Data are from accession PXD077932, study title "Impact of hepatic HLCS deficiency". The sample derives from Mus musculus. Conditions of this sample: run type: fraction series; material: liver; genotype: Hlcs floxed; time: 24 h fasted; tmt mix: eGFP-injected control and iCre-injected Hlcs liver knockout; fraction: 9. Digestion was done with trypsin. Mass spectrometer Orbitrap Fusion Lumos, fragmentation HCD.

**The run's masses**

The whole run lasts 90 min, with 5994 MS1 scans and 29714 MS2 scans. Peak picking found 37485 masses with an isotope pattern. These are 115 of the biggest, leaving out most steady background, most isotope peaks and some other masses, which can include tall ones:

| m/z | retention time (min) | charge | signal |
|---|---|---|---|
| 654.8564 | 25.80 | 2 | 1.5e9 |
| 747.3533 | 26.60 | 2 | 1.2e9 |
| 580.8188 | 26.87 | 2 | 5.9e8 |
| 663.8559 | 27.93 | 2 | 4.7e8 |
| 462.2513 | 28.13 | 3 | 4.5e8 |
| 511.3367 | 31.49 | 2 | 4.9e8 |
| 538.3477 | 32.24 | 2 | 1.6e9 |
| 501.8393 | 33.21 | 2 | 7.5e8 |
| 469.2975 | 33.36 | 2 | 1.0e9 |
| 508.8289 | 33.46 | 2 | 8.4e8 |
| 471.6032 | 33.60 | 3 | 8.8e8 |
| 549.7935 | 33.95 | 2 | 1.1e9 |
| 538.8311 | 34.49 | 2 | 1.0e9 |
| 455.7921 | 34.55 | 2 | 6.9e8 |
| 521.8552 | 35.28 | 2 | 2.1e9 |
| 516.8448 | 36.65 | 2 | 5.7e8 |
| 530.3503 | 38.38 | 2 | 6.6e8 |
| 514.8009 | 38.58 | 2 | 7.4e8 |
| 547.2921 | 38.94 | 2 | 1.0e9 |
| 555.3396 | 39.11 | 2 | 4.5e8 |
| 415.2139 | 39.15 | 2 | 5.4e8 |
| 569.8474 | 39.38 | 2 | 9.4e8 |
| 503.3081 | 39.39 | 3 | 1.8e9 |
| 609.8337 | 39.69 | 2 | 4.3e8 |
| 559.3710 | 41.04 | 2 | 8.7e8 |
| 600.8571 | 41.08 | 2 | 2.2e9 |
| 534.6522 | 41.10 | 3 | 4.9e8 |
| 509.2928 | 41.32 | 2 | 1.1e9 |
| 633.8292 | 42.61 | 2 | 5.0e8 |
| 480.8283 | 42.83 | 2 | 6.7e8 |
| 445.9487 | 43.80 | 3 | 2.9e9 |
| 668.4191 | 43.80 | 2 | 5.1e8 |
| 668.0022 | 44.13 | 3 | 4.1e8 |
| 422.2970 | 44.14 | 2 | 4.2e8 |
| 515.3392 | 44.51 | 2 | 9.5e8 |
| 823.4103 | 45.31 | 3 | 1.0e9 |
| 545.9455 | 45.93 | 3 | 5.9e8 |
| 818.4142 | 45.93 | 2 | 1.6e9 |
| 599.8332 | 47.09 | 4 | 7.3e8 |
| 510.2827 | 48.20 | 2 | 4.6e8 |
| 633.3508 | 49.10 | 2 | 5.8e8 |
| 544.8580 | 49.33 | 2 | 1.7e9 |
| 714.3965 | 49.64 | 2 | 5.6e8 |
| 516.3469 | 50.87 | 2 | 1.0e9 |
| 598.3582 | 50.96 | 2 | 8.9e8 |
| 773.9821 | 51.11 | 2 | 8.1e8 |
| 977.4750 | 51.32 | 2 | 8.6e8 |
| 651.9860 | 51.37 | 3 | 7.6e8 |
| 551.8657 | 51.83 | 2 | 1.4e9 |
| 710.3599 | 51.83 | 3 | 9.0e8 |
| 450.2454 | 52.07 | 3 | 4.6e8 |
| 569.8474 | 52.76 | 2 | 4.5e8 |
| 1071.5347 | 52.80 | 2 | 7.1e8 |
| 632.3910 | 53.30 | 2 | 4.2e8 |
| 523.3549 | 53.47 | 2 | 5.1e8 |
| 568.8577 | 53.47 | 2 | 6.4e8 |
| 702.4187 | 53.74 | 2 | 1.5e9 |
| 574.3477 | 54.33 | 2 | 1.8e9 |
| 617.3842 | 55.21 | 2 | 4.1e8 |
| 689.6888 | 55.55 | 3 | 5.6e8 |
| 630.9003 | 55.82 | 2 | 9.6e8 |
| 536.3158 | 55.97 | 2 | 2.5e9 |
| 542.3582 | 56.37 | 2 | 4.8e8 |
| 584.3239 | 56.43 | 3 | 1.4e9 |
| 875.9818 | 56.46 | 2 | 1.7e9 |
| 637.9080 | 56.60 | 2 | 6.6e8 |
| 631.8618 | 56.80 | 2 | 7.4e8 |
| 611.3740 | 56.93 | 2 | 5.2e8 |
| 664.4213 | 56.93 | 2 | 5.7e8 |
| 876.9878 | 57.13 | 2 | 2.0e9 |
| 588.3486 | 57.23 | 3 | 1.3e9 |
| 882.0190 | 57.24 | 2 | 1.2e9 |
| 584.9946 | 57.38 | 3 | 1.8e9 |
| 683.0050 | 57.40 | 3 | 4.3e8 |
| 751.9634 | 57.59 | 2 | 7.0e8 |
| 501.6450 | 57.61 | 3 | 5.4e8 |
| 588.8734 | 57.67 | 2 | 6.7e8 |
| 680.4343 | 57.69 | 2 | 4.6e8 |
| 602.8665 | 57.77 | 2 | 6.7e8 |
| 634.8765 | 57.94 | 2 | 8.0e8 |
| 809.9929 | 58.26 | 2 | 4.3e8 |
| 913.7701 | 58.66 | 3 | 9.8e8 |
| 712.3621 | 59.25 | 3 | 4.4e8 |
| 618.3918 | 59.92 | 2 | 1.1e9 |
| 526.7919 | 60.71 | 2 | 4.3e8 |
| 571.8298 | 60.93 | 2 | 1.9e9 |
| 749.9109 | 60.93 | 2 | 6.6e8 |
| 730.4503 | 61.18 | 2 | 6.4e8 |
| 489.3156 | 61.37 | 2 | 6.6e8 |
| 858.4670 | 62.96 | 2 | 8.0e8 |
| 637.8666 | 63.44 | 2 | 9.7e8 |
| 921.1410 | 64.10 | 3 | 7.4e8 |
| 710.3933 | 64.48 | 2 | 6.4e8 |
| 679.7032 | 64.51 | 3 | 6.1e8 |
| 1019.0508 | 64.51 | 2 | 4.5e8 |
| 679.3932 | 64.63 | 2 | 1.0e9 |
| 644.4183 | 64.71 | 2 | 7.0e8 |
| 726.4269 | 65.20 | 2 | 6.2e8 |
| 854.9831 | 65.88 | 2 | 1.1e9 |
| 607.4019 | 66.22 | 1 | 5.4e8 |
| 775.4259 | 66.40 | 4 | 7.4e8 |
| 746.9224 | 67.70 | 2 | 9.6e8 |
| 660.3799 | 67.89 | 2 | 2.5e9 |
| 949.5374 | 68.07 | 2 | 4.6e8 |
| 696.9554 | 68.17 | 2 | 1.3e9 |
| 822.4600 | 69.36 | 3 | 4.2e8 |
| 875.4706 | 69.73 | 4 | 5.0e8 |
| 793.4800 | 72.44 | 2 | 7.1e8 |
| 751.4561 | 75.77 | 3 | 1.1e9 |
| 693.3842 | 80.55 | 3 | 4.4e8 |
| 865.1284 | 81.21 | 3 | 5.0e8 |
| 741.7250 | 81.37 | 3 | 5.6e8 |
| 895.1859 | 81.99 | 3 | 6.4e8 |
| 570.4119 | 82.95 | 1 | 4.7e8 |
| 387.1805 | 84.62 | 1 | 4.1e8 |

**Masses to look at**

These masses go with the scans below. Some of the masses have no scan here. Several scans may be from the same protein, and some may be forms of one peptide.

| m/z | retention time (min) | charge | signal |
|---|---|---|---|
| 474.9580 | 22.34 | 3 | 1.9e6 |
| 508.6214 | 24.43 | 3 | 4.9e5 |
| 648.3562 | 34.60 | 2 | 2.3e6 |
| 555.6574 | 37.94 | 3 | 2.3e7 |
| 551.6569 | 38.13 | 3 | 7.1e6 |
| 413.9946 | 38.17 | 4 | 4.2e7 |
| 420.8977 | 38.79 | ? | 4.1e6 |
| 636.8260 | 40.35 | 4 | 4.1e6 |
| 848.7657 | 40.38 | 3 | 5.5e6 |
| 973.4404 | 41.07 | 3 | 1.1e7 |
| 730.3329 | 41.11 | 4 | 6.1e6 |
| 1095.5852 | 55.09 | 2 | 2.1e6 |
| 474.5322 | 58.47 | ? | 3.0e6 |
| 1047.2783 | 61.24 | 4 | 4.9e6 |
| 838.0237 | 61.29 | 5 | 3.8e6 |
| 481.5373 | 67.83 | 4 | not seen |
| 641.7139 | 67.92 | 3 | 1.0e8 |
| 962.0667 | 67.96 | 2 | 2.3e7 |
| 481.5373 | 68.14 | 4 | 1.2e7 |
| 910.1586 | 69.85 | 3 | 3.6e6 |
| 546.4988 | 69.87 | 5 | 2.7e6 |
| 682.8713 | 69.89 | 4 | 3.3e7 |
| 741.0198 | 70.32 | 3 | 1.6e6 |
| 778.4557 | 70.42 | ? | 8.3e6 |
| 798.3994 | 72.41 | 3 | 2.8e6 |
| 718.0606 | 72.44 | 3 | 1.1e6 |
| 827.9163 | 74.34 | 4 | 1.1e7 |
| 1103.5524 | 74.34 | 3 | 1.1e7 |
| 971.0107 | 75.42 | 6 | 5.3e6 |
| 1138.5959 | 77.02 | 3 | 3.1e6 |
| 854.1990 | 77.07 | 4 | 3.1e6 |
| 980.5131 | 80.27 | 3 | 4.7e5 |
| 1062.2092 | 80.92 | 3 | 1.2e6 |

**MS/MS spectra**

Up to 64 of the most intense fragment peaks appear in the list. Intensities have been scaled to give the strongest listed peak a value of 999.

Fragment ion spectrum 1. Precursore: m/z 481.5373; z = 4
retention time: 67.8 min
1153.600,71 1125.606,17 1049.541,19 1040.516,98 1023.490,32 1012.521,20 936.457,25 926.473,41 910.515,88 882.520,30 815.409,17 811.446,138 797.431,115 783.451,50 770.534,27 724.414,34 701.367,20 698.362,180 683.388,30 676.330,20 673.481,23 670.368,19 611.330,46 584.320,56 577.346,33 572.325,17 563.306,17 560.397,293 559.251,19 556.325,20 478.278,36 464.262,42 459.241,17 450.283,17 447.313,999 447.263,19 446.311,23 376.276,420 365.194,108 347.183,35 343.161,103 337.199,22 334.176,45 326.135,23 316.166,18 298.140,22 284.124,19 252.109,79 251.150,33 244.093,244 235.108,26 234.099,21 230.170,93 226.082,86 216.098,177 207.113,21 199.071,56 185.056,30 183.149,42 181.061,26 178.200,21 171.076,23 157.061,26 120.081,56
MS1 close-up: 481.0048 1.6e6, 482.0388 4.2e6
Fragment ions:
ion	m/z
immonium F	120.081
SF-CO internal	207.113
a2	216.098
b2-H2O	226.082
whole tag	230.170
SF internal	235.108
b2	244.093
IH internal	251.150
HN internal	252.109
VSF-H2O internal	316.166
b3-NH3	326.135
VSF internal	334.176
b3	343.161
IHN internal	365.194
y1	376.276
SFVI internal	447.263
y2	447.313
VIHN internal	464.262
IHNL internal	478.278
b5-H2O	559.251
y3	560.397
y4	673.481
b6	676.330
y5	770.534
b8	926.473
a9	1012.521
b9-NH3	1023.490
b9	1040.516
a10	1125.606
b10	1153.600
Peptide call: NEVSFVIHNLPIIAK(+229.16)
Match confidence: very high
Protein: Selenide, water dikinase 2 (Sephs2, P97364)

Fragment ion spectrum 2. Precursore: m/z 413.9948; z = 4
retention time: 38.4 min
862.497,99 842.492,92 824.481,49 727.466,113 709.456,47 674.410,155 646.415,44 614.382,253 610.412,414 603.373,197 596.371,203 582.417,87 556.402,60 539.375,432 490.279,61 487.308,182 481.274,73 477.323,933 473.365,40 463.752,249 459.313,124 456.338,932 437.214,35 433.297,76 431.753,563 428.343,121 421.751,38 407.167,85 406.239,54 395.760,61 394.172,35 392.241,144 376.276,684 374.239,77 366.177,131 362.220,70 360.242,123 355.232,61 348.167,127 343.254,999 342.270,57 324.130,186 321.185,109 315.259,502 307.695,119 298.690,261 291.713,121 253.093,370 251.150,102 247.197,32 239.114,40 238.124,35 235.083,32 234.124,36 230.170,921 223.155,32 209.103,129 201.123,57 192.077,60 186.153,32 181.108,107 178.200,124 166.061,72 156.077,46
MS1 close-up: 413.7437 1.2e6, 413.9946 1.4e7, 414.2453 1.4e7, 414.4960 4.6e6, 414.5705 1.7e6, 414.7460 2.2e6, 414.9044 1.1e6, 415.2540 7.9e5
Fragment ions:
ion	m/z
AH-CO internal	181.108
AH internal	209.103
IH-CO internal	223.155
whole tag	230.170
HT internal	239.114
IH internal	251.150
HD internal	253.093
y3-H2O 2+	298.690
y3 2+	307.695
a1	315.259
AHD internal	324.130
b1	343.254
y4-H2O 2+	355.232
HDI internal	366.177
y1	376.276
b5 2+	406.239
y5 2+	421.751
a2	428.343
AHDI internal	437.214
b2	456.338
y2-H2O	459.313
b6 2+	463.752
y2	477.323
y6-H2O 2+	481.274
y6 2+	490.279
b3-CH4SO	539.375
y3-H2O	596.371
b3	603.373
b4-CH4SO	610.412
y3	614.382
a4	646.415
b4	674.410
y4-H2O	709.456
y4	727.466
y5-H2O	824.481
y5	842.492
b6-CH4SO	862.497
Peptide call: (+229.16)-ILM(+15.99)AHDIHTK(+229.16)
Match confidence: very high
Protein: N-acetyltaurine hydrolase (Pter, Q60866)

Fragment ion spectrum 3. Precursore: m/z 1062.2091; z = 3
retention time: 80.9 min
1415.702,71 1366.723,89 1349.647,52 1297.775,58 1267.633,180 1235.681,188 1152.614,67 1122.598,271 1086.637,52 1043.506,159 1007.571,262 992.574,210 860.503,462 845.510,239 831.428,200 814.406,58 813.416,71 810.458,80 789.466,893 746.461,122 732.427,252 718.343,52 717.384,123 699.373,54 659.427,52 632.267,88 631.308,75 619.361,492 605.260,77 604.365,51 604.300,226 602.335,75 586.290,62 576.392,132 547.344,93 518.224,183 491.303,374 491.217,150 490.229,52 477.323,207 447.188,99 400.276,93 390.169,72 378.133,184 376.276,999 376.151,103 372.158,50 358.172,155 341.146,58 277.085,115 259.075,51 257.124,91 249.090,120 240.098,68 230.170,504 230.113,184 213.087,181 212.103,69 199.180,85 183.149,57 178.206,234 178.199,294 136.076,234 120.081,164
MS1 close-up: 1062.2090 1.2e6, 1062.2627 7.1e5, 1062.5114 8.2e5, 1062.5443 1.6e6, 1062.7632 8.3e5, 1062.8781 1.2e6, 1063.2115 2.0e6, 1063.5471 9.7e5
Fragment ions:
ion	m/z
immonium F	120.081
immonium Y	136.076
a2	199.180
NP internal	212.103
PD internal	213.087
TQ internal	230.113
whole tag	230.170
TM(+15.99) internal	249.090
QQ internal	257.124
M(+15.99)E-H2O internal	259.075
M(+15.99)E internal	277.085
TQQ internal	358.172
M(+15.99)EI-H2O internal	372.158
PDY internal	376.151
y1	376.276
TM(+15.99)E internal	378.133
M(+15.99)EI internal	390.169
PDYA internal	447.188
LTM(+15.99)E internal	491.217
y2	491.303
PDYAA internal	518.224
b5-H2O	586.290
y3-NH3	602.335
b5	604.300
y3	619.361
PDYAAI internal	631.308
b6-H2O	699.373
b6	717.384
y5	789.466
b7-H2O	813.416
b7-NH3	814.406
b7	831.428
y6	860.503
y7	1007.571
b9	1043.506
y8	1122.598
y9	1235.681
y10	1366.723
Peptide call: LLTM(+15.99)EINPDYAAITQQMLDFAGLQDK(+229.16)
Match confidence: very high
Protein: Catechol O-methyltransferase (Comt, O88587)

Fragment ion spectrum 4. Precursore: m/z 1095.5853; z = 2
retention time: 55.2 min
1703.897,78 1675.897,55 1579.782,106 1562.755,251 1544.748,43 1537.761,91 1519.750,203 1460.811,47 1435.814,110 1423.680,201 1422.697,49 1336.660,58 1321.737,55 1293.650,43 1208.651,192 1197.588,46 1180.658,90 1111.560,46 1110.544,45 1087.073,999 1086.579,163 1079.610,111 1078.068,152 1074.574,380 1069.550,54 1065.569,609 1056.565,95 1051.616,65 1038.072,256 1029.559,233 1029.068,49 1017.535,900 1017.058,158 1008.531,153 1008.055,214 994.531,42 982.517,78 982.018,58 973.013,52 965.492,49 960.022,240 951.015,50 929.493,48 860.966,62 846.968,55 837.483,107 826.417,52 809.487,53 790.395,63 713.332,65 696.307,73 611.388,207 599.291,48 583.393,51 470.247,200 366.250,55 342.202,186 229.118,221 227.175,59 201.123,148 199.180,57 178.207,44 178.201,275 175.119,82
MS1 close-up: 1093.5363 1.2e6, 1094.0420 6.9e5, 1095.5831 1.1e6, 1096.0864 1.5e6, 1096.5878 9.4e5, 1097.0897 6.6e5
Fragment ions:
ion	m/z
y1	175.119
IL-CO internal	199.180
a2	201.123
IL internal	227.175
b2	229.118
b3	342.202
y4	470.247
a5	583.393
y5	599.291
b5	611.388
y6-NH3	696.307
y6	713.332
y13 2+	790.395
a7	809.487
b7	837.483
b14 2+	860.966
b15 2+	929.493
y8-NH3	965.492
b16 2+	973.013
y8	982.517
b17 2+	1008.531
y17-H2O 2+	1029.068
y17-NH3 2+	1029.559
y17 2+	1038.072
a9	1051.616
b9	1079.610
parent-H2O 2+	1086.579
parent-NH3 2+	1087.073
y9	1111.560
a10	1180.658
b10	1208.651
b11	1321.737
y11-NH3	1336.660
b12-NH3	1460.811
y13-NH3	1562.755
y13	1579.782
b14-NH3	1703.897
Peptide call: DILLRPELEELRNEHSAR
Match confidence: very high
Protein: NADH-cytochrome b5 reductase 3 (Cyb5r3, Q9DCN2)

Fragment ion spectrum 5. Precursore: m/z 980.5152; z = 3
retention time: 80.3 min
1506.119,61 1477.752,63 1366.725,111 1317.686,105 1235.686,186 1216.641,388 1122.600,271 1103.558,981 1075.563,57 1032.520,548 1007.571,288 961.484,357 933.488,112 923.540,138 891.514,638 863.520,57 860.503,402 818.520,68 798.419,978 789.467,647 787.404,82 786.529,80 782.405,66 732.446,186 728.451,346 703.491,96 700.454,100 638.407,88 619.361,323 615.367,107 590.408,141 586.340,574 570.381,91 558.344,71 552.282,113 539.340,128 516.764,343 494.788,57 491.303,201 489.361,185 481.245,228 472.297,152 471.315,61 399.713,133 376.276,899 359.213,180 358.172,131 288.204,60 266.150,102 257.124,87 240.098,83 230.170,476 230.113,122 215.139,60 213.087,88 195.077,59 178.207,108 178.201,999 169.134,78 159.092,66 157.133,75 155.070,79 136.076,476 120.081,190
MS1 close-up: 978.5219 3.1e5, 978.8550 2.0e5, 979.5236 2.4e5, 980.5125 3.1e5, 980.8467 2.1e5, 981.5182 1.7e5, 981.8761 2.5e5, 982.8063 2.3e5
Against scan 3, the neutral mass is about 245.08 Da lighter. Shared peaks include that scan's y2, y3, y5, y6, y7, y8, y9 and y10. Shifted by that mass: that scan's b5 to 359.213 (b1 here), b6 to 472.297 (b2 here), b7 to 586.340 (b3 here), b9 to 798.419 (b5 here).
Fragment ions:
ion	m/z
immonium F	120.081
immonium Y	136.076
PD internal	213.087
IT internal	215.139
TQ internal	230.113
whole tag	230.170
QQ internal	257.124
TQQ internal	358.172
b1	359.213
y1	376.276
b2	472.297
y2	491.303
a3	558.344
b3	586.340
y3	619.361
y4	732.446
y5	789.467
b5	798.419
y6	860.503
a6	933.488
b6	961.484
y7	1007.571
b7	1032.520
a8	1075.563
b8	1103.558
y8	1122.600
b9	1216.641
y9	1235.686
b10	1317.686
y10	1366.725
y11-NH3	1477.752
Peptide call: (+229.16)-EINPDYAAITQQMLDFAGLQDK(+229.16)
Match confidence: very high
Protein: Catechol O-methyltransferase (Comt, O88587)

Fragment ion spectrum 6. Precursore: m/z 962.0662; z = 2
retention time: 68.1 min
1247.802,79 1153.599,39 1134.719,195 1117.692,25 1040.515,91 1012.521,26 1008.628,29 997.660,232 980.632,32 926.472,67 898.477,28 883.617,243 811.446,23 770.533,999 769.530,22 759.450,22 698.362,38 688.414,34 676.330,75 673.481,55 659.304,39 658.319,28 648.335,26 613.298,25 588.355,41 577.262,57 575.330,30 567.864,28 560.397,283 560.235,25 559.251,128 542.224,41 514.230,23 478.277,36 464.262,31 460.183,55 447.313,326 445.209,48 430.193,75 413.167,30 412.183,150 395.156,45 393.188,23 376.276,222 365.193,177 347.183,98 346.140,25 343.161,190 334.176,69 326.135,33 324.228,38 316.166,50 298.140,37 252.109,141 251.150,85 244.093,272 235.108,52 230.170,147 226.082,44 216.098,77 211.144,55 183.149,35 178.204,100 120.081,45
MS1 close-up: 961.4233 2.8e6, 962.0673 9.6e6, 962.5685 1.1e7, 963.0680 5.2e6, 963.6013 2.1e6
The same neutral mass as scan 1, at another charge and at about the same time. The peaks in common include that scan's b8, b9, b10, y1, y2, y3, y4 and y5.
Fragment ions:
ion	m/z
immonium F	120.081
LP-CO internal	183.149
LP internal	211.144
a2	216.098
b2-H2O	226.082
whole tag	230.170
SF internal	235.108
b2	244.093
IH internal	251.150
HN internal	252.109
VSF-H2O internal	316.166
LPI internal	324.228
b3-NH3	326.135
VSF internal	334.176
b3	343.161
IHN internal	365.193
y1	376.276
b4-H2O	412.183
b4-NH3	413.167
b4	430.193
y2	447.313
VIHN internal	464.262
IHNL internal	478.277
b5-H2O	559.251
b5-NH3	560.235
y3	560.397
y8 2+	567.864
b5	577.262
a6	648.335
b6-H2O	658.319
b6-NH3	659.304
y4	673.481
b6	676.330
y5	770.533
y6	883.617
a8	898.477
b8	926.472
y7-NH3	980.632
y7	997.660
a9	1012.521
b9	1040.515
y8-NH3	1117.692
y8	1134.719
b10	1153.599
y9	1247.802
Peptide call: NEVSFVIHNLPIIAK(+229.16)
Match confidence: very high
Protein: Selenide, water dikinase 2 (Sephs2, P97364)

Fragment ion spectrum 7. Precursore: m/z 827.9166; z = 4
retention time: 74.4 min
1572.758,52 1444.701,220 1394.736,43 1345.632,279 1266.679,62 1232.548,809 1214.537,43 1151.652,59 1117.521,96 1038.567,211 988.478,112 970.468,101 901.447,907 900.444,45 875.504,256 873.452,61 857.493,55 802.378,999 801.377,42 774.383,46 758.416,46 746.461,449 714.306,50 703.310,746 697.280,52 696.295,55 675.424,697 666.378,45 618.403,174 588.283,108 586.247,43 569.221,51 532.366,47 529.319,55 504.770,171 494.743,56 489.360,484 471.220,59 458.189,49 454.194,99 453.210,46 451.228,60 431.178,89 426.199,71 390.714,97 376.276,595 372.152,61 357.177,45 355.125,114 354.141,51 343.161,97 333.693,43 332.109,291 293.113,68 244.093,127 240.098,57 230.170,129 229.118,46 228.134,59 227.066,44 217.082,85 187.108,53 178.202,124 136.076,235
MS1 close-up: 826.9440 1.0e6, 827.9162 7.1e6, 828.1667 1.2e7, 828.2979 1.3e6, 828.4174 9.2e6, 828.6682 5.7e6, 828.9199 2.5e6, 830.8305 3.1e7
Fragment ions:
ion	m/z
immonium Y	136.076
VS internal	187.108
SE internal	217.082
VQ internal	228.134
DL internal	229.118
whole tag	230.170
QD internal	244.093
YE internal	293.113
SED internal	332.109
QDV internal	343.161
QDL internal	357.177
QQD internal	372.152
y1	376.276
VSED internal	431.178
DVQD internal	458.189
VQQD internal	471.220
y2	489.360
b3	588.283
y3	618.403
y4	675.424
b4	703.310
y5	746.461
a5	774.383
b5	802.378
y6-H2O	857.493
a6	873.452
y6	875.504
b6	901.447
b7-H2O	970.468
b7	988.478
y7	1038.567
b8	1117.521
y8	1151.652
b9-H2O	1214.537
b9	1232.548
y9	1266.679
b10	1345.632
y10	1394.736
b11	1444.701
b12	1572.758
Peptide call: (+229.16)-ENDDVVSEDLVQQDVQDLYEAGELK(+229.16)
Match confidence: very high
Protein: Annexin (Anxa6, F8WIT2)

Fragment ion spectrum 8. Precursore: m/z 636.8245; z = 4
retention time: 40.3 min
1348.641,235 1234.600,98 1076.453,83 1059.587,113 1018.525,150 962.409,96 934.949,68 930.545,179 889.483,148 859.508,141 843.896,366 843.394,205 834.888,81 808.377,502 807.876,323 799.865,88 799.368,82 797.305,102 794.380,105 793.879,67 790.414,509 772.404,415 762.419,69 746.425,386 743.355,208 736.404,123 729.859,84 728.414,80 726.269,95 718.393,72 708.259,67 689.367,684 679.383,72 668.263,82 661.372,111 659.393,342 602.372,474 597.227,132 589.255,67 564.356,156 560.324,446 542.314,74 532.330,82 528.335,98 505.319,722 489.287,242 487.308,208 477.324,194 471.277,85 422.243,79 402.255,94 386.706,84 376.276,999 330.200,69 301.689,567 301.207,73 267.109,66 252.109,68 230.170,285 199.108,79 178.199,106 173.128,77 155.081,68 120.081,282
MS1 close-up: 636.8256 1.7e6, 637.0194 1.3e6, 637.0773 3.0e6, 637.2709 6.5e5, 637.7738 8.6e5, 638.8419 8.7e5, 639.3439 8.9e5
Fragment ions:
ion	m/z
GP internal	155.081
whole tag	230.170
NH internal	252.109
HE internal	267.109
b1	301.207
y3 2+	301.689
y4 2+	330.200
y1	376.276
b2	402.255
b3-H2O	471.277
y2-H2O	487.308
b3	489.287
y2	505.319
a4	532.330
b4-H2O	542.314
b4	560.324
y3	602.372
y4	659.393
a5	661.372
b5	689.367
y5-H2O	728.414
b12 2+	743.355
y5	746.425
a6	762.419
b6-H2O	772.404
b6	790.414
b13-NH3 2+	799.368
b13-NH3 2+ isotope	799.865
b13 2+	807.876
b13 2+ isotope	808.377
b14-NH3 2+	834.888
b14 2+	843.394
b14 2+ isotope	843.896
y6	859.508
b7	889.483
y7	930.545
b8	1018.525
y8	1059.587
b10	1234.600
b11	1348.641
Peptide call: (+229.16)-ATSAETVESENHEALSGPEK(+229.16)
Match confidence: very high
Protein: Ubiquitin carboxyl-terminal hydrolase MINDY-1 (Mindy1, Q76LS9)

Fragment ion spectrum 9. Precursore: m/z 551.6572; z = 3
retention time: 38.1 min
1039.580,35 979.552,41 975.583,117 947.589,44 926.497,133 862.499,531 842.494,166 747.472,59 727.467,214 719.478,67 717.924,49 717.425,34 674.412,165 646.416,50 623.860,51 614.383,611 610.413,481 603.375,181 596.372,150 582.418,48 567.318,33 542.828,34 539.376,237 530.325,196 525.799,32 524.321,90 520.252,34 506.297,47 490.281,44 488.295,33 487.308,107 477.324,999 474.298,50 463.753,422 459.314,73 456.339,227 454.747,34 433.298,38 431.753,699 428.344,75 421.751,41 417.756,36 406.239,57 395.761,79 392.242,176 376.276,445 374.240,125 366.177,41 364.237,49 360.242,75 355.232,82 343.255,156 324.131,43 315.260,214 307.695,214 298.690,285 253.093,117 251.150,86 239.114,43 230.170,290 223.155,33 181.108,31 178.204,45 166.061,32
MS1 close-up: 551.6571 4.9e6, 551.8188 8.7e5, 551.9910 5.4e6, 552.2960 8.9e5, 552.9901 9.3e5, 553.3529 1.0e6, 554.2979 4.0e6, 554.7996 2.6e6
The same neutral mass as scan 2, in a different charge state and at about the same time. The peaks in common include scan 2's y1, y2, y3, y3 2+, y4, y5, y5 2+ and y6 2+.
Fragment ions:
ion	m/z
IH-CO internal	223.155
whole tag	230.170
HT internal	239.114
IH internal	251.150
HD internal	253.093
y3-H2O 2+	298.690
y3 2+	307.695
a1	315.260
AHD internal	324.131
b1	343.255
y4-H2O 2+	355.232
y4 2+	364.237
HDI internal	366.177
y1	376.276
b5 2+	406.239
y5 2+	421.751
a2	428.344
b6-H2O 2+	454.747
b2	456.339
y2-H2O	459.314
b6 2+	463.753
y2	477.324
y6 2+	490.281
y7 2+	525.799
parent-CH4SO 3+	530.325
b3-CH4SO	539.376
y3-H2O	596.372
b3	603.375
b4-CH4SO	610.413
y3	614.383
a4	646.416
b4	674.412
y4	727.467
b5-CH4SO	747.472
y5	842.494
b6-CH4SO	862.499
b6	926.497
b7-CH4SO	975.583
y6	979.552
b7	1039.580
Peptide call: (+229.16)-ILM(+15.99)AHDIHTK(+229.16)
Match confidence: very high
Protein: N-acetyltaurine hydrolase (Pter, Q60866)

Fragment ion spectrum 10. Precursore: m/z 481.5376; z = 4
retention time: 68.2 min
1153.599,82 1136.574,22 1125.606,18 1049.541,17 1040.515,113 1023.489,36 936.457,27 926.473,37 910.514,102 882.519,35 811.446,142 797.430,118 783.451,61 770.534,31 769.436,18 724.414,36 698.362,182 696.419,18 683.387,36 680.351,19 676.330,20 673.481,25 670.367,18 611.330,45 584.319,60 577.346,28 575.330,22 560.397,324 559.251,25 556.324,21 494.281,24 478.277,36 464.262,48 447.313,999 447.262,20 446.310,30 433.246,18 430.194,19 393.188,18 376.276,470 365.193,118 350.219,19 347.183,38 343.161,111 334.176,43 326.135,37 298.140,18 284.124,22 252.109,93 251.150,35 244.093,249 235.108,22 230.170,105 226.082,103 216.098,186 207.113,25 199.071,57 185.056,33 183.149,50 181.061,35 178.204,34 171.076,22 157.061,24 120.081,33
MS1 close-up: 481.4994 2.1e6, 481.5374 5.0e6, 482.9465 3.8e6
Same precursor as scan 1 and at about the same time. The peaks in common include scan 1's b8, b9, b10, y1, y2, y3, y4 and y5.
Fragment ions:
ion	m/z
immonium F	120.081
SF-CO internal	207.113
a2	216.098
b2-H2O	226.082
whole tag	230.170
SF internal	235.108
b2	244.093
IH internal	251.150
HN internal	252.109
b3-NH3	326.135
VSF internal	334.176
b3	343.161
VIH internal	350.219
IHN internal	365.193
y1	376.276
b4	430.194
VSFV internal	433.246
SFVI internal	447.262
y2	447.313
VIHN internal	464.262
IHNL internal	478.277
b5-H2O	559.251
y3	560.397
y4	673.481
b6	676.330
y5	770.534
b8	926.473
b9-NH3	1023.489
b9	1040.515
a10	1125.606
b10-NH3	1136.574
b10	1153.599
Peptide call: NEVSFVIHNLPIIAK(+229.16)
Match confidence: very high
Protein: Selenide, water dikinase 2 (Sephs2, P97364)

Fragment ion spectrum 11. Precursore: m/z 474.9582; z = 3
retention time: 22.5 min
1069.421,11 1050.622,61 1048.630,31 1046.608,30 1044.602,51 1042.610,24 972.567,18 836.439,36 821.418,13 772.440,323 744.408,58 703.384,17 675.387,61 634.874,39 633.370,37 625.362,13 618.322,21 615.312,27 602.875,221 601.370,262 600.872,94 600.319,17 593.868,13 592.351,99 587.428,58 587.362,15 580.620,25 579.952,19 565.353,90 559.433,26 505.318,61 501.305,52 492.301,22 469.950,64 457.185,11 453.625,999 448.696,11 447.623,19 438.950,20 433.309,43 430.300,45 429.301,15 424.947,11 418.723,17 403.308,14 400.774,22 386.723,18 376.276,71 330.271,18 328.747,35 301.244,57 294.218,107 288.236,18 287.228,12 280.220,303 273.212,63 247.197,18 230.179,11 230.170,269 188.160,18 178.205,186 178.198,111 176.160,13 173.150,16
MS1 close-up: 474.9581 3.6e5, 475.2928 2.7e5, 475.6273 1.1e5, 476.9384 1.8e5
Fragment ions: none
Peptide call: no peptide assigned

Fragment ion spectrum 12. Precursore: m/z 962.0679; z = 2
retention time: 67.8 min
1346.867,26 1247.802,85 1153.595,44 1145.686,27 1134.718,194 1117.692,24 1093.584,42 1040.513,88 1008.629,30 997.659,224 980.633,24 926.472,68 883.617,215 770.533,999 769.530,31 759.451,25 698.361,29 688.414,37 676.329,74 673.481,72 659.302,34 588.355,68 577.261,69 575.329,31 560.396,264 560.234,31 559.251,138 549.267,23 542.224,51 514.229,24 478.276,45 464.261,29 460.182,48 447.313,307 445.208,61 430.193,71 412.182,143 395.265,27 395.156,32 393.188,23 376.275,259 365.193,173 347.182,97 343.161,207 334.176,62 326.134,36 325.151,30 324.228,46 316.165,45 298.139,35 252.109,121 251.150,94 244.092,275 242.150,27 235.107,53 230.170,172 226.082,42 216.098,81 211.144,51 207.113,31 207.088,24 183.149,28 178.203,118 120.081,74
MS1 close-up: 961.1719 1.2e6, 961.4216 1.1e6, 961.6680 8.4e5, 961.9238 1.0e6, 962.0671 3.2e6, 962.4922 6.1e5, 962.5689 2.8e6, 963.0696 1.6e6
Same neutral mass as scan 10, in a different charge state and at about the same time. Recurring here: scan 10's b8, b9, b10, y1, y2, y3, y4 and y5.
Fragment ions:
ion	m/z
immonium F	120.081
LP-CO internal	183.149
SF-CO internal	207.113
LP internal	211.144
a2	216.098
b2-H2O	226.082
whole tag	230.170
SF internal	235.107
b2	244.092
IH internal	251.150
HN internal	252.109
VSF-H2O internal	316.165
LPI internal	324.228
b3-H2O	325.151
b3-NH3	326.134
VSF internal	334.176
b3	343.161
IHN internal	365.193
y1	376.275
PIIA internal	395.265
b4-H2O	412.182
b4	430.193
y2	447.313
VIHN internal	464.261
IHNL internal	478.276
a5	549.267
b5-H2O	559.251
b5-NH3	560.234
y3	560.396
b5	577.261
b6-NH3	659.302
y4	673.481
b6	676.329
y5	770.533
y6	883.617
b8	926.472
y7-NH3	980.633
y7	997.659
b9	1040.513
y8-NH3	1117.692
y8	1134.718
b10	1153.595
y9	1247.802
y10	1346.867
Peptide call: NEVSFVIHNLPIIAK(+229.16)
Match confidence: very high
Protein: Selenide, water dikinase 2 (Sephs2, P97364)

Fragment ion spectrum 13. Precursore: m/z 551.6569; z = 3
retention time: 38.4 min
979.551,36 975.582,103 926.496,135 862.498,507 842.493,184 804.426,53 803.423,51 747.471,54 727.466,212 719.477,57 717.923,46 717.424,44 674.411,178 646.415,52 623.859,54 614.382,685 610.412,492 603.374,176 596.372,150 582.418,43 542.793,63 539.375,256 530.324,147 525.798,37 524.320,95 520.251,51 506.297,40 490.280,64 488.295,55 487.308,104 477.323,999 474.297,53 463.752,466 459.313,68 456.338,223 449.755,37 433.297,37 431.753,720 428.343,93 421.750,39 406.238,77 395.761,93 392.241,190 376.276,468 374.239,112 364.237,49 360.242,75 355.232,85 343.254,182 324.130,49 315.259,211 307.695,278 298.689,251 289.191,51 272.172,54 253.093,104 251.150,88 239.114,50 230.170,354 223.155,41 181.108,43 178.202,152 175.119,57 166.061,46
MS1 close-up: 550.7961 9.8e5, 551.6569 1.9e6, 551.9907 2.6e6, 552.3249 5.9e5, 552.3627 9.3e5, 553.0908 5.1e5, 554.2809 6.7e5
The same precursor as scan 9 and at about the same time. Shared peaks include scan 9's y3 2+, y4, y4 2+, y5, y5 2+, y6, y6 2+ and y7 2+.
Fragment ions:
ion	m/z
IH-CO internal	223.155
whole tag	230.170
HT internal	239.114
IH internal	251.150
HD internal	253.093
y3-H2O 2+	298.689
y3 2+	307.695
a1	315.259
AHD internal	324.130
b1	343.254
y4-H2O 2+	355.232
y4 2+	364.237
y1	376.276
b5 2+	406.238
y5 2+	421.750
a2	428.343
b2	456.338
y2-H2O	459.313
b6 2+	463.752
y2	477.323
y6 2+	490.280
y7 2+	525.798
parent-CH4SO 3+	530.324
b3-CH4SO	539.375
y3-H2O	596.372
b3	603.374
b4-CH4SO	610.412
y3	614.382
a4	646.415
b4	674.411
y4	727.466
b5-CH4SO	747.471
y5	842.493
b6-CH4SO	862.498
b6	926.496
b7-CH4SO	975.582
y6	979.551
Peptide call: (+229.16)-ILM(+15.99)AHDIHTK(+229.16)
Match confidence: very high
Protein: N-acetyltaurine hydrolase (Pter, Q60866)

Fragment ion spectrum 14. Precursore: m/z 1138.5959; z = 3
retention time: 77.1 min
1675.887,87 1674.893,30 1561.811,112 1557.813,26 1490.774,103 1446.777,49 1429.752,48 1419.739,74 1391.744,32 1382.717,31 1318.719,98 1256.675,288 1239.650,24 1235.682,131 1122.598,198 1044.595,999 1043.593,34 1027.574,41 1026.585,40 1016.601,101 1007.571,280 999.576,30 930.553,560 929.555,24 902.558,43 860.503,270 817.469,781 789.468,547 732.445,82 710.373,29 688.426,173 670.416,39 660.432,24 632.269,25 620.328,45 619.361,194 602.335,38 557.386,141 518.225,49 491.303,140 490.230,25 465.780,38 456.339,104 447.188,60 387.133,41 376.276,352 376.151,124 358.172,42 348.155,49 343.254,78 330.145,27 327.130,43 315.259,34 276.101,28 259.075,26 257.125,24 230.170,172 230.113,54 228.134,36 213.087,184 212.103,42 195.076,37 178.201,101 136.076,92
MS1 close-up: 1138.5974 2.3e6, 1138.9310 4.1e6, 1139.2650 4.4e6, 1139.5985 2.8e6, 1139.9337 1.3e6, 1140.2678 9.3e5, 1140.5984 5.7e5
Against scan 3, the neutral mass is about 229.16 Da heavier. Recurring here: scan 3's y1, y2, y3, y5, y6, y7, y8 and y9.
Fragment ions:
ion	m/z
immonium Y	136.076
NP internal	212.103
PD internal	213.087
IN internal	228.134
TQ internal	230.113
whole tag	230.170
QQ internal	257.125
QM(+15.99) internal	276.101
a1	315.259
NPD internal	327.130
b1	343.254
TQQ internal	358.172
PDY internal	376.151
y1	376.276
PDYA internal	447.188
b2	456.339
y2	491.303
PDYAA internal	518.225
b3	557.386
y3-NH3	602.335
y3	619.361
a4	660.432
b4-H2O	670.416
b4	688.426
y4	732.445
y5	789.468
b5	817.469
y6	860.503
a6	902.558
b6	930.553
y7	1007.571
a7	1016.601
b7-H2O	1026.585
b7-NH3	1027.574
b7	1044.595
y8	1122.598
y9	1235.682
b9-NH3	1239.650
b9	1256.675
y10-CH4SO	1318.719
y10	1382.717
a10	1391.744
b10	1419.739
y11-CH4SO	1446.777
b11	1490.774
b12	1561.811
b13	1674.893
y13-CH4SO	1675.887
Peptide call: (+229.16)-LLTMEINPDYAAITQQM(+15.99)LDFAGLQDK(+229.16)
Match confidence: very high
Protein: Catechol O-methyltransferase (Comt, O88587)

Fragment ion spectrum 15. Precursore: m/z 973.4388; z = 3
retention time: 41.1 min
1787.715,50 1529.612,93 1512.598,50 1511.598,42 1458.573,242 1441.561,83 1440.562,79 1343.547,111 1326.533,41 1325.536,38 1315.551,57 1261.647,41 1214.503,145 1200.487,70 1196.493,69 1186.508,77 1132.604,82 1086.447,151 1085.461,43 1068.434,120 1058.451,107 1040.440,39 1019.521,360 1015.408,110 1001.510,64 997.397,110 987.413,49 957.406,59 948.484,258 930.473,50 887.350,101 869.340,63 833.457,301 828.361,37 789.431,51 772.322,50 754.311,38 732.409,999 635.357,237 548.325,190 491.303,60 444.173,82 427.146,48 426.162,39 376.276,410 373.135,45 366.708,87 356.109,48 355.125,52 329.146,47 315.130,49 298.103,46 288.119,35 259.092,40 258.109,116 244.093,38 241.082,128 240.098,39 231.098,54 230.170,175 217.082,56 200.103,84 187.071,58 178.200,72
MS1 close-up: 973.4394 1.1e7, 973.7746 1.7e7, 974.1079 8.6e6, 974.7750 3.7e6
Fragment ions:
ion	m/z
EG internal	187.071
QA internal	200.103
DT internal	217.082
whole tag	230.170
a2	231.098
QE-H2O internal	240.098
b2-H2O	241.082
EN internal	244.093
QE internal	258.109
b2	259.092
a3	288.119
b3-H2O	298.103
DQA internal	315.130
AQE internal	329.146
b4-H2O	355.125
y5 2+	366.708
b4	373.135
y1	376.276
AQED internal	444.173
y2	491.303
y3	548.325
y4	635.357
y5	732.409
b7-H2O	754.311
b7	772.322
y6	833.457
b8-H2O	869.340
b8	887.350
y7-H2O	930.473
y7	948.484
a9	987.413
b9-H2O	997.397
y8-H2O	1001.510
b9	1015.408
y8	1019.521
a10	1058.451
b10-H2O	1068.434
b10	1086.447
y9	1132.604
a11	1186.508
b11-H2O	1196.493
b11	1214.503
y10	1261.647
a12	1315.551
b12-H2O	1325.536
b12-H2O isotope	1326.533
b12	1343.547
b13-H2O	1440.562
b13-H2O isotope	1441.561
b13	1458.573
b14-H2O	1511.598
b14-H2O isotope	1512.598
b14	1529.612
Peptide call: EEGGENRDQAQEDAQEIADTPSGDK(+229.16)
Match confidence: very high
Protein: Annexin (Anxa6, F8WIT2)

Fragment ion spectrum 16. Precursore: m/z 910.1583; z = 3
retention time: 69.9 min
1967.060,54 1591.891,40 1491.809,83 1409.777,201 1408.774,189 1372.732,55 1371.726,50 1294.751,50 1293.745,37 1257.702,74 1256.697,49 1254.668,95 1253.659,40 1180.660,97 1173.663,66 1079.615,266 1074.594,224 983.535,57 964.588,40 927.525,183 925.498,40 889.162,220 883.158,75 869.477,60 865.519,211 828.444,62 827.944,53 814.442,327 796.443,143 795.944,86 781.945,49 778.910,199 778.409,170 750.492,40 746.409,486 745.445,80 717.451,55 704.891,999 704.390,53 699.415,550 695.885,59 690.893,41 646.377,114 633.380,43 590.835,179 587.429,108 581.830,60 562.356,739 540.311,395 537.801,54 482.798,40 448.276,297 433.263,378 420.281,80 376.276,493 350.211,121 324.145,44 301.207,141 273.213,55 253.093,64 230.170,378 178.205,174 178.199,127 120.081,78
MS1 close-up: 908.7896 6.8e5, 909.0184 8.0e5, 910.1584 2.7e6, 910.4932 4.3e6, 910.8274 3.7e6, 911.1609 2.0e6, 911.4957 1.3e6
Fragment ions:
ion	m/z
immonium F	120.081
whole tag	230.170
DH internal	253.093
HW internal	324.145
y3 2+	350.211
y1	376.276
b3 2+	433.263
b4 2+	482.798
y6 2+	537.801
b5 2+	540.311
y2	562.356
b6-H2O 2+	581.830
b1	587.429
b6 2+	590.835
b8-H2O 2+	695.885
y3	699.415
b8 2+	704.891
b2	750.492
b9 2+	778.409
b9 2+ isotope	778.910
y4	814.442
b10 2+	827.944
b10 2+ isotope	828.444
b3	865.519
y5	927.525
b4	964.588
y6	1074.594
b5	1079.615
y7	1173.663
b6	1180.660
y8-CH4SO	1256.697
y8-CH4SO isotope	1257.702
b7	1293.745
b7 isotope	1294.751
y9-CH4SO	1371.726
y9-CH4SO isotope	1372.732
b8	1408.774
b8 isotope	1409.777
b9-CH4SO	1491.809
Peptide call: (+229.16)-K(+229.16)YDVDTLDM(+15.99)VFLDHWK(+229.16)
Match confidence: very high
Protein: Catechol O-methyltransferase (Comt, O88587)

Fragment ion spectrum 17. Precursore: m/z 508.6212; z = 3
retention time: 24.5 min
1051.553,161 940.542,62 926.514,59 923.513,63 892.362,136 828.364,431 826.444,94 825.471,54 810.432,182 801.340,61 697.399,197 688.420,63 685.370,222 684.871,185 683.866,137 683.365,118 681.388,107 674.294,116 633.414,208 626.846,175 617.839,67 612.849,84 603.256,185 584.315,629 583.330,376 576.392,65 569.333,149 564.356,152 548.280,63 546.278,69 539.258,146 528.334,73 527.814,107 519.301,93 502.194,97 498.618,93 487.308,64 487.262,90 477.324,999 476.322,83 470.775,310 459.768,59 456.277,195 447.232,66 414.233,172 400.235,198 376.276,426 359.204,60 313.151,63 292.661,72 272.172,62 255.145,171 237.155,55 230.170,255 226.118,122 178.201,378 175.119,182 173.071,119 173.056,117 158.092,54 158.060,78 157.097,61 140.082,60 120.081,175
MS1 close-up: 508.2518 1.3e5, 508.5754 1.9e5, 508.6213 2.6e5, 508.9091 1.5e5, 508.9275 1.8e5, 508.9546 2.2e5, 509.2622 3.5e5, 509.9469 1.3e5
Fragment ions:
ion	m/z
y1-NH3	158.092
y1	175.119
whole tag	230.170
b2 2+	237.155
y2-NH3	255.145
y2	272.172
y5 2+	292.661
PQS internal	313.151
y3	359.204
b5 2+	414.233
b2-NH3	456.277
b6 2+	470.775
y4	487.262
b7 2+	519.301
b8 2+	583.330
y5	584.315
b9-H2O 2+	617.839
b9 2+	626.846
b4-NH3	681.388
y6	697.399
b5-NH3	810.432
y7	826.444
b6-NH3	923.513
b6	940.542
y9	1051.553
Peptide call: (+229.16)-SRPQELPQSPR
Match confidence: very high
Protein: Ubiquitin carboxyl-terminal hydrolase MINDY-1 (Mindy1, Q76LS9)

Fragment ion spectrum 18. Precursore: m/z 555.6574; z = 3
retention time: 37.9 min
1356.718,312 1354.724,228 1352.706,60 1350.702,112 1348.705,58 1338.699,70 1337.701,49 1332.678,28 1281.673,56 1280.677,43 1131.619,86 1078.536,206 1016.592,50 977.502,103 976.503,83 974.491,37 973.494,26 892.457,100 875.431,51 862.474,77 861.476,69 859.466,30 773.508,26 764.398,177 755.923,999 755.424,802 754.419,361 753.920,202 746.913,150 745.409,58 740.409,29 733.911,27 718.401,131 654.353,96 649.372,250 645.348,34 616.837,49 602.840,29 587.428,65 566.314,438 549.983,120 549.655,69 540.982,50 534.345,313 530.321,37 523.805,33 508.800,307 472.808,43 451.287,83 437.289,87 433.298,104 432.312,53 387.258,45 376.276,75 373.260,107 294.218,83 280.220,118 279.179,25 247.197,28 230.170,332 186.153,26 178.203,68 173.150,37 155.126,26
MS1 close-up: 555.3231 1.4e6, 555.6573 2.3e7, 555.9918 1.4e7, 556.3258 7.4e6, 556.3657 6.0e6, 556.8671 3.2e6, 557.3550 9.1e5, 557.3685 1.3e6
Fragment ions:
ion	m/z
whole tag	230.170
b1 2+	294.218
y1	376.276
b2 2+	387.258
y2	433.298
b3 2+	451.287
b4 2+	508.800
y3	534.345
parent-H2O 3+	549.655
parent-NH3 3+	549.983
b5 2+	566.314
b1	587.428
b6 2+	616.837
b7 2+	645.348
y4	649.372
y5	764.398
b2	773.508
y6-NH3	875.431
y6	892.457
b4	1016.592
y7	1078.536
b5	1131.619
Peptide call: (+229.16)-K(+229.16)WQDDTGK(+229.16)
Match confidence: very high
Protein: Large ribosomal subunit protein uL3 (Rpl3, P27659)

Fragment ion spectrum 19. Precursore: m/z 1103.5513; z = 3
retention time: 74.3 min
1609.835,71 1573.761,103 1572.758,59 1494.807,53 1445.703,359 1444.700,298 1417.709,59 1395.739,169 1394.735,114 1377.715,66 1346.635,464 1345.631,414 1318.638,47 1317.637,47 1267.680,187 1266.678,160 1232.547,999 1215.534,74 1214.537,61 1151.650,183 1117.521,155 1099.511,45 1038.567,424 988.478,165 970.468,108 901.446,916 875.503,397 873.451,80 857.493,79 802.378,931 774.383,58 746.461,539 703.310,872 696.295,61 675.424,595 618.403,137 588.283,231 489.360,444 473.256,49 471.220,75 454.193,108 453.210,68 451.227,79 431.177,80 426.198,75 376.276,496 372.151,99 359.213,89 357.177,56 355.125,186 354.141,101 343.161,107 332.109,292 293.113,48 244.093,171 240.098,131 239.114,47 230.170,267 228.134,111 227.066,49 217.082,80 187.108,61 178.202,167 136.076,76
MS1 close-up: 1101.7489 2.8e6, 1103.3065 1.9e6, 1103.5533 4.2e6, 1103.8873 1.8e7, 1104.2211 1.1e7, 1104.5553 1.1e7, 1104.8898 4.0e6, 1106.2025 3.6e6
Same neutral mass as scan 7, at another charge and at about the same time. Shared peaks include that scan's y3, y4, y5, y6, y7, y8, y9 and y10.
Fragment ions:
ion	m/z
immonium Y	136.076
VS internal	187.108
SE internal	217.082
VQ internal	228.134
whole tag	230.170
QD internal	244.093
YE internal	293.113
SED internal	332.109
QDV internal	343.161
QDL internal	357.177
b1	359.213
QQD internal	372.151
y1	376.276
VSED internal	431.177
VQQD internal	471.220
b2	473.256
y2	489.360
b3	588.283
y3	618.403
y4	675.424
b4	703.310
y5	746.461
a5	774.383
b5	802.378
y6-H2O	857.493
a6	873.451
y6	875.503
b6	901.446
b7-H2O	970.468
b7	988.478
y7	1038.567
b8-H2O	1099.511
b8	1117.521
y8	1151.650
b9-H2O	1214.537
b9-H2O isotope	1215.534
b9	1232.547
y9	1266.678
y9 isotope	1267.680
a10	1317.637
a10 isotope	1318.638
b10	1345.631
b10 isotope	1346.635
y10-NH3	1377.715
y10	1394.735
y10 isotope	1395.739
b11	1444.700
b11 isotope	1445.703
b12	1572.758
b12 isotope	1573.761
Peptide call: (+229.16)-ENDDVVSEDLVQQDVQDLYEAGELK(+229.16)
Match confidence: very high
Protein: Annexin (Anxa6, F8WIT2)

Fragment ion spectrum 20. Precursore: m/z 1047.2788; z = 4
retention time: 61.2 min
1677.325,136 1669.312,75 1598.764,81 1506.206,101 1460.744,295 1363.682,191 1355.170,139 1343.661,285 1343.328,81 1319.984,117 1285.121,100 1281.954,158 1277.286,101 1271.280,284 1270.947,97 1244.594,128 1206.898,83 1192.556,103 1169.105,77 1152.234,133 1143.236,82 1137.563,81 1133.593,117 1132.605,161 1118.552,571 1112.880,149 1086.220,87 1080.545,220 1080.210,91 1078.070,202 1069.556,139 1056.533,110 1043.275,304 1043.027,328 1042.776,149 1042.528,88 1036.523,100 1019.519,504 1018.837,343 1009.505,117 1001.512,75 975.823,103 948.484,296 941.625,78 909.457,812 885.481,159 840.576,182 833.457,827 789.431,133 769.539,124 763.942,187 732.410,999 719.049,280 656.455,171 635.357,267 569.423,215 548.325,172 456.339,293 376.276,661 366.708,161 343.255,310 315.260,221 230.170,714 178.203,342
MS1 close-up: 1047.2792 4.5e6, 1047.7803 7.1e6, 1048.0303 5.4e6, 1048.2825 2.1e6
Against scan 15, this peptide measures about 1267.79 Da heavier. Recurring here: that scan's y3, y4, y5, y5 2+, y6, y7, y8 and y9.
Fragment ions:
ion	m/z
whole tag	230.170
a1	315.260
b1	343.255
y5 2+	366.708
y1	376.276
b2	456.339
y3	548.325
b3	569.423
y4	635.357
b4	656.455
b18 3+	719.049
y5	732.410
b12 2+	763.942
b5	769.539
y6	833.457
b6	840.576
b15 2+	885.481
b23 3+	909.457
b7	941.625
y7	948.484
b25 3+	975.823
y8-H2O	1001.512
b26 3+	1018.837
y8	1019.519
parent-H2O 4+	1042.776
parent-NH3 4+	1043.027
parent-NH3 4+ isotope	1043.275
b27 3+	1056.533
b18-NH3 2+	1069.556
b18 2+	1078.070
b28 3+	1080.210
b28 3+ isotope	1080.545
b29 3+	1118.552
y9	1132.605
b19-NH3 2+	1133.593
b30 3+	1152.234
b20-NH3 2+	1169.105
b34 3+	1270.947
b34 3+ isotope	1271.280
y34 3+	1281.954
b23-NH3 2+	1355.170
b23 2+	1363.682
y12	1460.744
b29 2+	1677.325
Peptide call: (+229.16)-ILISLATGNREEGGENRDQAQEDAQEIADTPSGDK(+229.16)
Match confidence: very high
Protein: Annexin (Anxa6, F8WIT2)

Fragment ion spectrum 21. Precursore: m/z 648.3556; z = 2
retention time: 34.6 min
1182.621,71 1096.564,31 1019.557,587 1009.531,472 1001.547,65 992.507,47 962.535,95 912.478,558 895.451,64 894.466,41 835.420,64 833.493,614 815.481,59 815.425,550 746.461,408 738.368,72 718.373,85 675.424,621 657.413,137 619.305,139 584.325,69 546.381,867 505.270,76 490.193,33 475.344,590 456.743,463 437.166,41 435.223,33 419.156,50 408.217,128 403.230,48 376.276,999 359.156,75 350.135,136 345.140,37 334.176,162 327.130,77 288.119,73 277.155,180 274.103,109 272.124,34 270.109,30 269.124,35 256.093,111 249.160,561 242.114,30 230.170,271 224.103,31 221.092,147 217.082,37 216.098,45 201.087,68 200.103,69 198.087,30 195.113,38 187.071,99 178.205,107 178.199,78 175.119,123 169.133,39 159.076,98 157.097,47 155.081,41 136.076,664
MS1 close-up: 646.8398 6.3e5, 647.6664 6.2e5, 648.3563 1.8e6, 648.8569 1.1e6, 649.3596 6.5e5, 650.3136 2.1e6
Fragment ions:
ion	m/z
immonium Y	136.076
SA internal	159.076
GE internal	187.071
AE internal	201.087
ES internal	217.082
YG internal	221.092
whole tag	230.170
a2	249.160
GES-H2O internal	256.093
ESA-H2O internal	270.109
AEA internal	272.124
GES internal	274.103
b2	277.155
ESA internal	288.119
b3	334.176
GESA internal	345.140
YGE internal	350.135
SAEA internal	359.156
y1	376.276
YGES internal	437.166
y2	475.344
y3	546.381
y4-H2O	657.413
y4	675.424
y5	746.461
y6-H2O	815.481
y6	833.493
y7	962.535
y8-H2O	1001.547
y8	1019.557
y9	1182.621
Peptide call: IYGESAEAVK(+229.16)
Match confidence: very high
Protein: RNA-binding protein FXR1 (Fxr1, Q61584)

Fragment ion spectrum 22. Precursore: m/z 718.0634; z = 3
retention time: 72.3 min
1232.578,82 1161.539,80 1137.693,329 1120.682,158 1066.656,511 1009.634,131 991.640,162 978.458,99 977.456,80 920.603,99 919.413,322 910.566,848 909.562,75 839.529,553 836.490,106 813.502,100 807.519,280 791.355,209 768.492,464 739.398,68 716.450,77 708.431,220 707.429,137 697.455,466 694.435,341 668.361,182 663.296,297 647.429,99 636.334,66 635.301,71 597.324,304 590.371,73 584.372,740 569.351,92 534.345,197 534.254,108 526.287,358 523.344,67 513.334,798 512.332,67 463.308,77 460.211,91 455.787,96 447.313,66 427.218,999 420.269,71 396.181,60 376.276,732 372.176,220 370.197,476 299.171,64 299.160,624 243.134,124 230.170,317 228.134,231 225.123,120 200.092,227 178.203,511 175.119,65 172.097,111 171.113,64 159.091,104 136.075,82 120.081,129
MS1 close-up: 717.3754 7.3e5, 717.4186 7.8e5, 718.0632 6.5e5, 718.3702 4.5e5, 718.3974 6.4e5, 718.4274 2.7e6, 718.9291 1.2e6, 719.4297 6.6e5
Fragment ions:
ion	m/z
y1	175.119
whole tag	230.170
b3	534.254
a4	635.301
b4	663.296
y6	694.435
b5	791.355
y7	807.519
b6	919.413
y8	920.603
y9	991.640
y10	1120.682
b8	1161.539
b9	1232.578
Peptide call: (+229.16)-GC(+57.02)SEQQLEAILGIVHLR
Match confidence: high
Protein: ATP-binding cassette sub-family D member 1 (Abcd1, P48410)

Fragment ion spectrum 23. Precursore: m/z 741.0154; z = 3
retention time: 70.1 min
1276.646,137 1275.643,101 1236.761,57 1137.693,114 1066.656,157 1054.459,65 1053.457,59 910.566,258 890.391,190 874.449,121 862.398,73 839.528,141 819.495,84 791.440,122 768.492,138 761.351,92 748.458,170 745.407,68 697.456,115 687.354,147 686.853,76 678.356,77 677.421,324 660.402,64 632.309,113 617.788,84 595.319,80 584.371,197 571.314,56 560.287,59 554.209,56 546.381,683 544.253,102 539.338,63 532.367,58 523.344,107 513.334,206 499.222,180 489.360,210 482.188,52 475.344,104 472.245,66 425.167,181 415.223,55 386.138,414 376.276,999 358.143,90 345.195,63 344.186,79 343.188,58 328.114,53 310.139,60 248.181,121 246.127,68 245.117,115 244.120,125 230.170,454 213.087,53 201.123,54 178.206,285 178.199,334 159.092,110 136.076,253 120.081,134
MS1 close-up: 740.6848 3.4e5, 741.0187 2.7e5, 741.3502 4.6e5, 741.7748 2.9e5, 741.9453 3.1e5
Fragment ions:
ion	m/z
immonium F	120.081
immonium W	159.092
whole tag	230.170
y5	595.319
y6-CH4SO	678.356
b4	745.407
y7-CH4SO	791.440
b5	874.449
Peptide call: (+229.16)-WLSEEC(+57.02)M(+15.99)NAIM(+15.99)SFVSR
Match confidence: low
Protein: Enoyl-CoA delta isomerase 2 (Eci2, Q9WUR2), if the peptide is right

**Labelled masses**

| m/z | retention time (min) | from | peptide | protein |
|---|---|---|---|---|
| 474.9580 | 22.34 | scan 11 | unknown | - |
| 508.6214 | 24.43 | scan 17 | (+229.16)-SRPQELPQSPR | Mindy1 |
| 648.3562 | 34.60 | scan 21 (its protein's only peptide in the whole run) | IYGESAEAVK(+229.16) | Fxr1 (rests on one peptide) |
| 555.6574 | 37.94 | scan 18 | (+229.16)-K(+229.16)WQDDTGK(+229.16) | Rpl3 |
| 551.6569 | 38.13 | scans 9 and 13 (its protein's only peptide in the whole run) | (+229.16)-ILM(+15.99)AHDIHTK(+229.16) | Pter (rests on one peptide) |
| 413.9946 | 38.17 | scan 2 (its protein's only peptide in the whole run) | (+229.16)-ILM(+15.99)AHDIHTK(+229.16) | Pter (rests on one peptide) |
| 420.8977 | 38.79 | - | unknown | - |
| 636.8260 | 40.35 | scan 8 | (+229.16)-ATSAETVESENHEALSGPEK(+229.16) | Mindy1 |
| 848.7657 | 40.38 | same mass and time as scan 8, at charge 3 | (+229.16)-ATSAETVESENHEALSGPEK(+229.16) | Mindy1 |
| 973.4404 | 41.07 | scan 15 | EEGGENRDQAQEDAQEIADTPSGDK(+229.16) | Anxa6 |
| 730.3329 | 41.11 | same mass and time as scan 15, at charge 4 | EEGGENRDQAQEDAQEIADTPSGDK(+229.16) | Anxa6 |
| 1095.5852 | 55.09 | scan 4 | DILLRPELEELRNEHSAR | Cyb5r3 |
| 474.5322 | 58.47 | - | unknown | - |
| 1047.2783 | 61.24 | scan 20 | (+229.16)-ILISLATGNREEGGENRDQAQEDAQEIADTPSGDK(+229.16) | Anxa6 |
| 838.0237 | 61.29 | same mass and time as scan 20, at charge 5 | (+229.16)-ILISLATGNREEGGENRDQAQEDAQEIADTPSGDK(+229.16) | Anxa6 |
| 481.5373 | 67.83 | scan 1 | NEVSFVIHNLPIIAK(+229.16) | Sephs2 |
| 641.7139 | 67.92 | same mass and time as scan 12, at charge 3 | NEVSFVIHNLPIIAK(+229.16) | Sephs2 |
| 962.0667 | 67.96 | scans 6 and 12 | NEVSFVIHNLPIIAK(+229.16) | Sephs2 |
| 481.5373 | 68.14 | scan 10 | NEVSFVIHNLPIIAK(+229.16) | Sephs2 |
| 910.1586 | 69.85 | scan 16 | (+229.16)-K(+229.16)YDVDTLDM(+15.99)VFLDHWK(+229.16) | Comt |
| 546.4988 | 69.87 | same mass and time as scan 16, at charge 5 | (+229.16)-K(+229.16)YDVDTLDM(+15.99)VFLDHWK(+229.16) | Comt |
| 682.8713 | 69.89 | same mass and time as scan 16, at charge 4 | (+229.16)-K(+229.16)YDVDTLDM(+15.99)VFLDHWK(+229.16) | Comt |
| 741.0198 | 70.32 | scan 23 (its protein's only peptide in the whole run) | (+229.16)-WLSEEC(+57.02)M(+15.99)NAIM(+15.99)SFVSR (uncertain) | Eci2, if the peptide is right (rests on one peptide) |
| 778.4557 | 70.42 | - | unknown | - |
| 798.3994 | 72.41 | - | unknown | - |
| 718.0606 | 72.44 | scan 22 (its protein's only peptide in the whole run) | (+229.16)-GC(+57.02)SEQQLEAILGIVHLR | Abcd1 (rests on one peptide) |
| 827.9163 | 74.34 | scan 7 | (+229.16)-ENDDVVSEDLVQQDVQDLYEAGELK(+229.16) | Anxa6 |
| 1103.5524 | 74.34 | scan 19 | (+229.16)-ENDDVVSEDLVQQDVQDLYEAGELK(+229.16) | Anxa6 |
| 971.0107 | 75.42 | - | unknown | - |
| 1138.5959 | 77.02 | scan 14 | (+229.16)-LLTMEINPDYAAITQQM(+15.99)LDFAGLQDK(+229.16) | Comt |
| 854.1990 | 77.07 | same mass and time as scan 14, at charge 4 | (+229.16)-LLTMEINPDYAAITQQM(+15.99)LDFAGLQDK(+229.16) | Comt |
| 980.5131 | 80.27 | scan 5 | (+229.16)-EINPDYAAITQQMLDFAGLQDK(+229.16) | Comt |
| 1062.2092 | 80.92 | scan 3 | LLTM(+15.99)EINPDYAAITQQMLDFAGLQDK(+229.16) | Comt |

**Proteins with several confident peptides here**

- Scans 3, 5, 14 and 16: 3 peptides of Catechol O-methyltransferase (Comt, O88587). These scans cover residues 129-154 and 172-187 of its 265 residues.
- Scans 7, 15, 19 and 20: 3 peptides of Annexin (Anxa6, F8WIT2). These scans cover residues 167-191 and 500-534 of its 667 residues.
- Scans 8 and 17: 2 peptides of Ubiquitin carboxyl-terminal hydrolase MINDY-1 (Mindy1, Q76LS9). These scans cover residues 14-33 and 95-105 of its 468 residues.